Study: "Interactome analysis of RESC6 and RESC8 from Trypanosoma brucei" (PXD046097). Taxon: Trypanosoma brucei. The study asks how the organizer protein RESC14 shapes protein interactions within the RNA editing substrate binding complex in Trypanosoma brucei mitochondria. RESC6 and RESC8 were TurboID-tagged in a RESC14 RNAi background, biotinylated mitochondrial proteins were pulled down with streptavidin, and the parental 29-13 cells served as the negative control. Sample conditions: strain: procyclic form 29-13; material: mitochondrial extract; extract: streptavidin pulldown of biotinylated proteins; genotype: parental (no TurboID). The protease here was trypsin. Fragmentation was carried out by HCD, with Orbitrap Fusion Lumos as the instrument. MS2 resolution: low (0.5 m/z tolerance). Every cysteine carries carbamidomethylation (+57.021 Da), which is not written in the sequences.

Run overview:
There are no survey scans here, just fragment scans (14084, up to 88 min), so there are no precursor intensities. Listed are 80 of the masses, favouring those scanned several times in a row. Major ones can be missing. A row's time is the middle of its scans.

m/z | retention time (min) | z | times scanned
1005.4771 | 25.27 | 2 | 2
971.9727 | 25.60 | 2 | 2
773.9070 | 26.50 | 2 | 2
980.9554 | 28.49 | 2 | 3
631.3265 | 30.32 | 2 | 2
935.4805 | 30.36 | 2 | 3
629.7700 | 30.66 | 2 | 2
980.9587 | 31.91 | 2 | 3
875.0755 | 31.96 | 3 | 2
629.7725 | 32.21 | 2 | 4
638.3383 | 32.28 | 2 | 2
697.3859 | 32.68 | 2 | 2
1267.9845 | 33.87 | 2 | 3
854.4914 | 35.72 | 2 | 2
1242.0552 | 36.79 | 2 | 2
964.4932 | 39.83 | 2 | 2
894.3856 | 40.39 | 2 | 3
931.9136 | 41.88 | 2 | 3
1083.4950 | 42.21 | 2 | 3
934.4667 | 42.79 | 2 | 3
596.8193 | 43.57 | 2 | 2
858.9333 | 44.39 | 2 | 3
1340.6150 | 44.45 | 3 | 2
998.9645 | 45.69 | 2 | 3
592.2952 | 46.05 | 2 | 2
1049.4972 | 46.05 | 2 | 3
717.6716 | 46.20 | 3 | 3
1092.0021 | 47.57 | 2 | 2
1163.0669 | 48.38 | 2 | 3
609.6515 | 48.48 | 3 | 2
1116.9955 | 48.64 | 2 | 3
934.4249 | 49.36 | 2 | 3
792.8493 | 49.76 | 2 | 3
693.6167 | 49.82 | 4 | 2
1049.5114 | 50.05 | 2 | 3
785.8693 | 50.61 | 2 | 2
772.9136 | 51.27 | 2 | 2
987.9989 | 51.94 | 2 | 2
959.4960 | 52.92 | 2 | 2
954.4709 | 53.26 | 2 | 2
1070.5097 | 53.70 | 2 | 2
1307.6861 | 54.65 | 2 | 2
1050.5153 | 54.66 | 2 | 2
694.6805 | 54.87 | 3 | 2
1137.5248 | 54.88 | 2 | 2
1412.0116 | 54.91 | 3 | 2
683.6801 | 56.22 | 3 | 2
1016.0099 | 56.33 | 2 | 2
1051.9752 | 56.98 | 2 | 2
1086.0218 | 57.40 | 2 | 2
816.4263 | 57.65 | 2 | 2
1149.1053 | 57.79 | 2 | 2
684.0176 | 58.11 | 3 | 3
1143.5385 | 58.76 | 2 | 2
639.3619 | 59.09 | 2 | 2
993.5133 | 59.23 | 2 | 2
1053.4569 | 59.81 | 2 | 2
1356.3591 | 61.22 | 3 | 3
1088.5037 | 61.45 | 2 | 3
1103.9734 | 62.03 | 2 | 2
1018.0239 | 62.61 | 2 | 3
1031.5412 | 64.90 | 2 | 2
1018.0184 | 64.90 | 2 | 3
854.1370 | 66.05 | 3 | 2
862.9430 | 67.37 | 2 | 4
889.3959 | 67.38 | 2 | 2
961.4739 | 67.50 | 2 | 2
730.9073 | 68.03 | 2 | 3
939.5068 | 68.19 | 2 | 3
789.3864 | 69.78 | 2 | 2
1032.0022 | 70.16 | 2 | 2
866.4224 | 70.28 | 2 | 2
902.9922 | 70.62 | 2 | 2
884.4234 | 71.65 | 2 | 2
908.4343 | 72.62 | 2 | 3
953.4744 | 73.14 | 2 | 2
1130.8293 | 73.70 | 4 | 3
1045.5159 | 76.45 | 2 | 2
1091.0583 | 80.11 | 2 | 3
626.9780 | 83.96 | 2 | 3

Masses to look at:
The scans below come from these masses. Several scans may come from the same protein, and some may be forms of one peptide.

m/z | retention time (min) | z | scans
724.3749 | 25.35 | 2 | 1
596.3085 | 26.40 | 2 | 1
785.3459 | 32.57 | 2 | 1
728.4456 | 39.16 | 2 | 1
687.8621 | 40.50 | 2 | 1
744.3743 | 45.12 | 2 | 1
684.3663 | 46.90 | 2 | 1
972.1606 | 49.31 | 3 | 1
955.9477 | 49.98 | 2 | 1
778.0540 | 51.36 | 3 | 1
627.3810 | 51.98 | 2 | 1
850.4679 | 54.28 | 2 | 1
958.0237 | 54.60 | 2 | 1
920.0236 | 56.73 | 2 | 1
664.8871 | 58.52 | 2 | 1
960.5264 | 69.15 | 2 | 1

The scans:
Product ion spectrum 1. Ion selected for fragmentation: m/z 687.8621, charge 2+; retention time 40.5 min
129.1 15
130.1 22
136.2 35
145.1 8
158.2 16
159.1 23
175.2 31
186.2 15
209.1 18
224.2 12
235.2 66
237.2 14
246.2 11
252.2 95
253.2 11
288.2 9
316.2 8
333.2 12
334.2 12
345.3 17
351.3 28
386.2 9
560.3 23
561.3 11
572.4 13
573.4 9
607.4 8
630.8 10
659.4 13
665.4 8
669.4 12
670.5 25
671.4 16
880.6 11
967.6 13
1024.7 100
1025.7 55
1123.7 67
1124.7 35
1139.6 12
Peak identities:
158.2  y1-NH3
175.2  y1
224.2  a2
235.2  b2-NH3
252.2  b2
288.2  y2
333.2  b3-H2O
334.2  b3-NH3
351.3  b3
607.4  y5
669.4  b7
880.6  y8
967.6  y9
1024.7  y10
1025.7  y10 isotope
1123.7  y11
1124.7  y11 isotope
Assignment: NHVGSSSVATFLR, high, 99%
From: Phospholipase B-like (Tb05.1P6.700, Q57ZQ2)

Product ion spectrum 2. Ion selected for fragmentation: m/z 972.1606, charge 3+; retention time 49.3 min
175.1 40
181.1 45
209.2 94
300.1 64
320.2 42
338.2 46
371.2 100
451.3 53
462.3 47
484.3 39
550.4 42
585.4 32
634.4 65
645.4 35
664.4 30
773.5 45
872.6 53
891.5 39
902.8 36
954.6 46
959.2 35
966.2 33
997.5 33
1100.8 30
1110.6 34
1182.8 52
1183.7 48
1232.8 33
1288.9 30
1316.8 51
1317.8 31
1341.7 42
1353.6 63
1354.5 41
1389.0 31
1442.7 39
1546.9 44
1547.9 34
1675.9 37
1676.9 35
Peak identities:
175.1  y1
181.1  a2
209.2  b2
320.2  b3-H2O
338.2  b3
451.3  b4
550.4  b5
645.4  y5
664.4  b6
773.5  y6
872.6  y7
902.8  y15++
959.2  y16++
966.2  precursor-H2O+++
997.5  b9
1100.8  y9
1110.6  b10
1182.8  y20++
1288.9  y22++
1316.8  y11
1317.8  y11 isotope
1353.6  y23++
1389.0  y24++
1546.9  y13
1547.9  y13 isotope
1675.9  y14
1676.9  y14 isotope
Assignment: HAELVNMSDLKETESEEVVKEEVLR as its M+1 isotope, high, 99%
From: Uncharacterized protein (Tb11.01.6510, Q381U7)

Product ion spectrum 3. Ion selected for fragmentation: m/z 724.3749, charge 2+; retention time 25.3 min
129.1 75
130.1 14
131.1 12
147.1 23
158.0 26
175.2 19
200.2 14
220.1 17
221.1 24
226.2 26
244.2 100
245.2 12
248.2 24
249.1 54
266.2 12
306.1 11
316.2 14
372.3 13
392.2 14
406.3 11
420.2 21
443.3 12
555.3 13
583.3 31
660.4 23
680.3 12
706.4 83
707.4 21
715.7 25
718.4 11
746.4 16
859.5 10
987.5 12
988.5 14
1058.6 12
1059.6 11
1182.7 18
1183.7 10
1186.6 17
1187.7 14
Peak identities:
129.1  y1-H2O
147.1  y1
226.2  y2-H2O
244.2  y2
248.2  b2-H2O
249.1  b2-NH3
266.2  b2
306.1  b3-NH3
372.3  y3
420.2  b4-NH3
443.3  y4
555.3  y5-NH3
583.3  b5-NH3
660.4  y11++
715.7  precursor-H2O++
746.4  b6-NH3
859.5  b7-NH3
987.5  b8-H2O
988.5  b8-NH3
1058.6  b9-H2O
1182.7  y10
1183.7  y10 isotope
1186.6  b10-H2O
1187.7  b10-H2O isotope
Assignment: QHGNYYLEAKPK, high, 99%
From: 60S ribosomal protein L7, putative (Tb07.43M14.130, Q57V35)

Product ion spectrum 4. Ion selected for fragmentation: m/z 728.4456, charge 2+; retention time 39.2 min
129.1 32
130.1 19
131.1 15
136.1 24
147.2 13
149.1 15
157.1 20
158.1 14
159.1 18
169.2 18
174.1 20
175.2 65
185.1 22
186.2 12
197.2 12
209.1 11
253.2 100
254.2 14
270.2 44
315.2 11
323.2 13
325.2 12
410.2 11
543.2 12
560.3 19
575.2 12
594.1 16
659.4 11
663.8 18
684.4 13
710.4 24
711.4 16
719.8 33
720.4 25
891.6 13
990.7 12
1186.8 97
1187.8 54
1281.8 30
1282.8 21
Peak identities:
157.1  y1-H2O
175.2  y1
253.2  b2-NH3
270.2  b2
594.1  y10++
719.8  precursor-H2O++
891.6  y7
990.7  y8
1186.8  y10
1187.8  y10 isotope
1281.8  b11
1282.8  b11 isotope
Assignment: IRPVVFINKVDR, fairly high, 90%
From: Elongation factor 2 (Tb10.70.2650, Q38BE4)

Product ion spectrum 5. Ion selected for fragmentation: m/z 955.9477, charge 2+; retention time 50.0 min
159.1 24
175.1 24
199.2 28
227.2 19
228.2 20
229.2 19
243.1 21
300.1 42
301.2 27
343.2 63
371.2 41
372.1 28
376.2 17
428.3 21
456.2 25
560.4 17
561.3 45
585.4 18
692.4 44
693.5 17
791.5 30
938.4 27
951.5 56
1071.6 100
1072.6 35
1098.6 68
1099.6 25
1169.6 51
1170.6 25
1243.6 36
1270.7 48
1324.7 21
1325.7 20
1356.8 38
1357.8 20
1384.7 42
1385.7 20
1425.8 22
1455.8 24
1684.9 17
Peak identities:
175.1  y1
199.2  a2
227.2  b2
376.2  y4
561.3  y7
585.4  y12++
692.4  y8
693.5  y8 isotope
791.5  y9
951.5  y10
1098.6  y11
1099.6  y11 isotope
1169.6  y12
1170.6  y12 isotope
1270.7  y13
1384.7  y14
1385.7  y14 isotope
1684.9  y17
Assignment: ILDGQNTAFCVMGGAGSGR, high, 99%
From: Kinesin-like protein, putative (Tb11.01.2530, Q383K3)

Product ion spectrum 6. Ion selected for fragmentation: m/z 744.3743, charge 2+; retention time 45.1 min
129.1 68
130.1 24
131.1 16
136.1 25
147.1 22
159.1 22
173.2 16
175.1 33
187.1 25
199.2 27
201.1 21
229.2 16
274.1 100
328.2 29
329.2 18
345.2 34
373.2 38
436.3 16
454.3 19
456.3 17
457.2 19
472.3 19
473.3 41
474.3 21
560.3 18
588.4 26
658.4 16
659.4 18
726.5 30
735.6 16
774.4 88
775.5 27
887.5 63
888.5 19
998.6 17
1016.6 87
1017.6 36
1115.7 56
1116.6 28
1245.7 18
Peak identities:
159.1  b2
175.1  y1
274.1  b3
345.2  a4
373.2  b4
454.3  b5-H2O
456.3  y4-NH3
472.3  b5
473.3  y4
588.4  y5
735.6  precursor-H2O++
774.4  y7
775.5  y7 isotope
887.5  y8
888.5  y8 isotope
998.6  y9-H2O
1016.6  y9
1017.6  y9 isotope
1115.7  y10
1116.6  y10 isotope
Assignment: TGDVVEIGEDNALR, high, 99%
From: Fatty acyl CoA syntetase 1 (Tb09.160.2770, Q38FC0)

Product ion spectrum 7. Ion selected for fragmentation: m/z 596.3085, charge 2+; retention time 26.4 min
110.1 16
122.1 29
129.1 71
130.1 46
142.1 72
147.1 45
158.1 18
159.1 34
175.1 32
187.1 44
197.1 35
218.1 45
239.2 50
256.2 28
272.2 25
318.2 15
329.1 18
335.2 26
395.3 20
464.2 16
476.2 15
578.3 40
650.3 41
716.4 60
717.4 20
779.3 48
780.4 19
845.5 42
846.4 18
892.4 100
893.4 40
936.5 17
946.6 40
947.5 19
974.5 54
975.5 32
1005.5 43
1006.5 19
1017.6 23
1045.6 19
Peak identities:
129.1  y1-H2O
147.1  y1
218.1  y2
239.2  b2-NH3
256.2  b2
335.2  b3-H2O
476.2  y4
716.4  b6
717.4  b6 isotope
845.5  b7
846.4  b7 isotope
936.5  y8
974.5  b8
975.5  b8 isotope
1045.6  b9
Assignment: VRPFTDEEAK, high, 99%
From: Kinesin-like protein, putative (Tb11.01.2530, Q383K3)

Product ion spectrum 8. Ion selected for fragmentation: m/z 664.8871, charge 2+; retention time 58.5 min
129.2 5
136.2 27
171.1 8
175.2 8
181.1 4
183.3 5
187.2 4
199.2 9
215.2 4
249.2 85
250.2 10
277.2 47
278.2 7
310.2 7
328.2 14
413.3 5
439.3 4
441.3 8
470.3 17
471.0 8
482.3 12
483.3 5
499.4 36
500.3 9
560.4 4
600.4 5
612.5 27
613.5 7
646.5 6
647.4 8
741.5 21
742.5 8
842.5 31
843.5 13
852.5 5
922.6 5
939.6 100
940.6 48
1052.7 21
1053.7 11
Peak identities:
175.2  y1
249.2  a2
277.2  b2
470.3  y8++ or b4-NH3
482.3  y4-NH3
483.3  y4-NH3 isotope
499.4  y4
500.3  y4 isotope
560.4  a5
612.5  y5
613.5  y5 isotope
741.5  y6
742.5  y6 isotope
842.5  y7
843.5  y7 isotope
922.6  y8-NH3
939.6  y8
940.6  y8 isotope
1052.7  y9
1053.7  y9 isotope
Assignment: YILPTEIPNLR, high, 99%
From: Uncharacterized 22 kDa protein in aldolase locus (P17960)

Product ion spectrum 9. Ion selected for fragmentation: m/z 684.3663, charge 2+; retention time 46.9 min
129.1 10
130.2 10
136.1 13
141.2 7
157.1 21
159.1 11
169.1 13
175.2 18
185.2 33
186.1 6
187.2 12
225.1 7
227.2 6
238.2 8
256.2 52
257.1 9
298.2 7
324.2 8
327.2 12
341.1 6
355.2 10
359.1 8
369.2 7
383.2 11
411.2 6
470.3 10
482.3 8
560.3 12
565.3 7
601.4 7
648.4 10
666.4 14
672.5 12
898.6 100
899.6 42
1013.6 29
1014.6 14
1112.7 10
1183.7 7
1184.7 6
Peak identities:
157.1  a2 or y1-H2O
175.2  y1
185.2  b2
238.2  b3-H2O
256.2  b3
327.2  a4
355.2  b4
470.3  b5
601.4  y5
672.5  y6
898.6  y8
899.6  y8 isotope
1013.6  y9
1014.6  y9 isotope
1112.7  y10
1183.7  y11
1184.7  y11 isotope
Assignment: SPAVDPEAAIIER, high, 99%
From: MORN repeat-containing protein 3 (Tb10.61.2100, Q388E6)

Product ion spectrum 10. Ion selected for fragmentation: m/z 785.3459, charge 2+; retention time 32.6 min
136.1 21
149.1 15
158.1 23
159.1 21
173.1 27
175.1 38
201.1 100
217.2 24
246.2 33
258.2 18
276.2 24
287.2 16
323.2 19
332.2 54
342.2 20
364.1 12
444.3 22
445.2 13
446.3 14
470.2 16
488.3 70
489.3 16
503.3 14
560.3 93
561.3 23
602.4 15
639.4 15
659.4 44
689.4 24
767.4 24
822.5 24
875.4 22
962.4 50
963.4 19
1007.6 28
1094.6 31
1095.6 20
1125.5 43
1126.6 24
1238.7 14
Peak identities:
136.1  Y immonium
173.1  a2
201.1  b2
258.2  y2-H2O
276.2  y2
332.2  b3
445.2  b4
470.2  y4-H2O
488.3  y4
489.3  y4 isotope
602.4  y5
689.4  y6
875.4  y8
962.4  y9
963.4  y9 isotope
1125.5  y10
1126.6  y10 isotope
1238.7  y11
Assignment: AEMLYSGESNPDEK, high, 99%
From: Elongation factor 2 (Tb10.70.2650, Q38BE4)

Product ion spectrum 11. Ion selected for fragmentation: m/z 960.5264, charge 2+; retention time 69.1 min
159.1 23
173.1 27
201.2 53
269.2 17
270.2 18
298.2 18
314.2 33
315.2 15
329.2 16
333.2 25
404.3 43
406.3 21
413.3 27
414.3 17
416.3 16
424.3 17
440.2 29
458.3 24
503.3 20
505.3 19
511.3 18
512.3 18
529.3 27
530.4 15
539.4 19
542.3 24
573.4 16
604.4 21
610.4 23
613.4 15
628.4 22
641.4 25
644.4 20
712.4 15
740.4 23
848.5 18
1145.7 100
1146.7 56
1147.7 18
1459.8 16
Peak identities:
173.1  a2
201.2  b2
314.2  b3
406.3  y4
505.3  y5
573.4  y11++
604.4  y6
644.4  b7-H2O
848.5  y8
1145.7  y11
1146.7  y11 isotope
1459.8  y15
Assignment: SLIFGSGLPTVDEVVATSK, fairly high, 90%
From: Uncharacterized protein (Tb10.406.0550, Q389U0)

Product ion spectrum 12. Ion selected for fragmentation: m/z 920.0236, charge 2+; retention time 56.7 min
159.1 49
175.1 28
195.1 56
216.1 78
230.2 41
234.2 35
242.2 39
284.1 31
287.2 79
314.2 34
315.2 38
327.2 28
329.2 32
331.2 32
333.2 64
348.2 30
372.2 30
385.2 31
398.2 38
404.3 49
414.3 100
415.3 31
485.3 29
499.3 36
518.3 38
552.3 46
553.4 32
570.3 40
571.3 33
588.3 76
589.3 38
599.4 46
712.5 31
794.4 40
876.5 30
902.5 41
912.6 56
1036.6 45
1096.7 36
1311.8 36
Peak identities:
159.1  b2
216.1  b3
242.2  y2-H2O
287.2  b4
372.2  a5
414.3  y4
415.3  y4 isotope
485.3  y5
599.4  y6
712.5  y7
876.5  y18++
912.6  y9
1096.7  y11
1311.8  y13
Assignment: SAGAIQSQAISLINAPGIK, high, 98%
From: Thioredoxin, putative (Tb04.1H19.870, Q584E2)

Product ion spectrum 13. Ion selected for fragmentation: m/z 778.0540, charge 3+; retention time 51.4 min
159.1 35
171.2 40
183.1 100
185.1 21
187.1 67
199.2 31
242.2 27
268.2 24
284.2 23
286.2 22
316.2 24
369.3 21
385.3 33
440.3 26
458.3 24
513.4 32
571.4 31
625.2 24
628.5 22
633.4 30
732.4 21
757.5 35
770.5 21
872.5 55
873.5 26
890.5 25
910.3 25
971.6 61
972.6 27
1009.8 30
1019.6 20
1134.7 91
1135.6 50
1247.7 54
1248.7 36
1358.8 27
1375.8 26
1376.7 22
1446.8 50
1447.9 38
Peak identities:
183.1  b2-H2O
284.2  y2
316.2  b3
385.3  y3
513.4  y4
628.5  y5
757.5  y6
872.5  y7
873.5  y7 isotope
910.3  y16++
971.6  y8
972.6  y8 isotope
1134.7  y9
1135.6  y9 isotope
1247.7  y10
1248.7  y10 isotope
1358.8  y11-NH3
1375.8  y11
1376.7  y11 isotope
1446.8  y12
1447.9  y12 isotope
Assignment: [Acetyl]-SADPTSTALAQLYVDEDKTHK, high, 99%
From: Uncharacterized protein (Tb11.01.6510, Q381U7)

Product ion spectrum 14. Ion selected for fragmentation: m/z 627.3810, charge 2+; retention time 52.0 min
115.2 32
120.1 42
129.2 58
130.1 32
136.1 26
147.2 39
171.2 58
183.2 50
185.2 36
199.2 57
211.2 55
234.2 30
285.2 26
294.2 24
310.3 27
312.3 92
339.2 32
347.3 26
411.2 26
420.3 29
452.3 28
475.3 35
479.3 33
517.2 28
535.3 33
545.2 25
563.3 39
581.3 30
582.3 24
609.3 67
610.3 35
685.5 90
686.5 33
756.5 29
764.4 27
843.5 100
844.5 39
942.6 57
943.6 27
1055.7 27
Peak identities:
129.2  y1-H2O
147.2  y1
171.2  a2
199.2  b2
234.2  y2
294.2  b3-H2O
312.3  b3
347.3  y3
411.2  b4
475.3  y5
685.5  y7
686.5  y7 isotope
756.5  y8
843.5  y9
844.5  y9 isotope
942.6  y10
943.6  y10 isotope
1055.7  y11
Assignment: TPLVSAPLGALSK, high, 99%
From: MORN repeat-containing protein 3 (Tb10.61.2100, Q388E6)

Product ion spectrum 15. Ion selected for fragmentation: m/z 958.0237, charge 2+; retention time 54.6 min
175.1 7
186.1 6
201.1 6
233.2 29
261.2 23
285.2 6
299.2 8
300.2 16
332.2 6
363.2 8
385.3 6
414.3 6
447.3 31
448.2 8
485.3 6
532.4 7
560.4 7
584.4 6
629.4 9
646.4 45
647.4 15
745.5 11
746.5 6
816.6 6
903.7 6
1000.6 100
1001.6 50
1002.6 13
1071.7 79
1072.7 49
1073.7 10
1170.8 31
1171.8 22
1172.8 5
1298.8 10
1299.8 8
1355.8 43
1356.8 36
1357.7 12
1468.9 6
Peak identities:
175.1  y1
233.2  a2
261.2  b2
332.2  b3
363.2  y3
447.3  b4
448.2  b4 isotope
560.4  b5
629.4  y6-NH3
646.4  y6
647.4  y6 isotope
745.5  b7 or y7
903.7  y9
1000.6  y10
1001.6  y10 isotope
1071.7  y11
1072.7  y11 isotope
1170.8  y12
1171.8  y12 isotope
1298.8  y13
1299.8  y13 isotope
1355.8  y14
1356.8  y14 isotope
1468.9  y15
Assignment: FIADIGQVAPSAVPSVSTR, high, 99%
From: EF-hand domain-containing protein (Tb11.02.4320, Q385C3)

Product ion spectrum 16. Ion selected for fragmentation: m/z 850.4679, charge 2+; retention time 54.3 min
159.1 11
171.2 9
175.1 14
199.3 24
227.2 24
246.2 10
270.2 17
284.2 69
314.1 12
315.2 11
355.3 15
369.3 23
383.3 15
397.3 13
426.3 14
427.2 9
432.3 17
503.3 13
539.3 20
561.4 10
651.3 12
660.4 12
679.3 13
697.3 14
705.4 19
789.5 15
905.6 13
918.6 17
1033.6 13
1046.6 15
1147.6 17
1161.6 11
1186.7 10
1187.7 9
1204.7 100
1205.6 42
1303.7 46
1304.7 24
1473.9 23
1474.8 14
Peak identities:
175.1  y1
199.3  a2
227.2  b2
246.2  y2
284.2  b3
369.3  a4
397.3  b4
432.3  y4
561.4  y5
660.4  y6
789.5  y7
918.6  y8
1046.6  y9
1147.6  y10
1186.7  y11-H2O
1204.7  y11
1205.6  y11 isotope
1303.7  y12
1304.7  y12 isotope
1473.9  y14
1474.8  y14 isotope
Assignment: ILGLVGTQEEVESVAR, high, 99%
From: Electon transport protein SCO1/SCO2, putative (Tb09.160.1140, Q38FS2)

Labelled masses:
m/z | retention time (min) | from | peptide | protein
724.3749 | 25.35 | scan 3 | QHGNYYLEAKPK | Tb07.43M14.130
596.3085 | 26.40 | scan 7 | VRPFTDEEAK | Kinesin-like protein, putative (Q383K3)
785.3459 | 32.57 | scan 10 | AEMLYSGESNPDEK | Elongation factor 2 (Q38BE4)
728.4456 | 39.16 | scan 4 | IRPVVFINKVDR | Elongation factor 2 (Q38BE4)
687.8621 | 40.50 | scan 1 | NHVGSSSVATFLR | Tb05.1P6.700
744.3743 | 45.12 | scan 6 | TGDVVEIGEDNALR | Fatty acyl CoA syntetase 1 (Q38FC0)
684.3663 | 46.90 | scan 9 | SPAVDPEAAIIER | MORN repeat-containing protein 3 (Q388E6)
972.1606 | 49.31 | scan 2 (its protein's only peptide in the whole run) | HAELVNMSDLKETESEEVVKEEVLR as its M+1 isotope | Uncharacterized protein (Q381U7) (rests on one peptide)
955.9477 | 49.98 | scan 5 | ILDGQNTAFCVMGGAGSGR | Kinesin-like protein, putative (Q383K3)
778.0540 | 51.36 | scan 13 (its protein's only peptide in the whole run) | [Acetyl]-SADPTSTALAQLYVDEDKTHK | Uncharacterized protein (Q381U7) (rests on one peptide)
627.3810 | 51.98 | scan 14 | TPLVSAPLGALSK | MORN repeat-containing protein 3 (Q388E6)
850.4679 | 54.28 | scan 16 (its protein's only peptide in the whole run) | ILGLVGTQEEVESVAR | Electon transport protein SCO1/SCO2, putative (Q38FS2) (rests on one peptide)
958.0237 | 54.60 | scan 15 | FIADIGQVAPSAVPSVSTR | EF-hand domain-containing protein (Q385C3)
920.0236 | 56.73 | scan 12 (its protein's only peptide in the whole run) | SAGAIQSQAISLINAPGIK | Tb04.1H19.870 (rests on one peptide)
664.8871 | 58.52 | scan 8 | YILPTEIPNLR | Uncharacterized 22 kDa protein in aldolase locus (P17960)
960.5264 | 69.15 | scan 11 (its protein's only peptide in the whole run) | SLIFGSGLPTVDEVVATSK | Uncharacterized protein (Q389U0) (rests on one peptide)

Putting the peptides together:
- Scans 2 and 13: 2 peptides of Uncharacterized protein (Tb11.01.6510, Q381U7). These scans cover residues 2-22 and 46-70 of its 371 residues.
- Scans 4 and 10: 2 peptides of Elongation factor 2 (Tb10.70.2650, Q38BE4). These scans cover residues 149-160 and 351-364 of its 846 residues.
- Scans 5 and 7: 2 peptides of Kinesin-like protein, putative (Tb11.01.2530, Q383K3). These scans cover residues 15-24 and 99-117 of its 617 residues.
- Scans 9 and 14: 2 peptides of MORN repeat-containing protein 3 (Tb10.61.2100, Q388E6). These scans cover residues 416-428 and 668-680 of its 718 residues.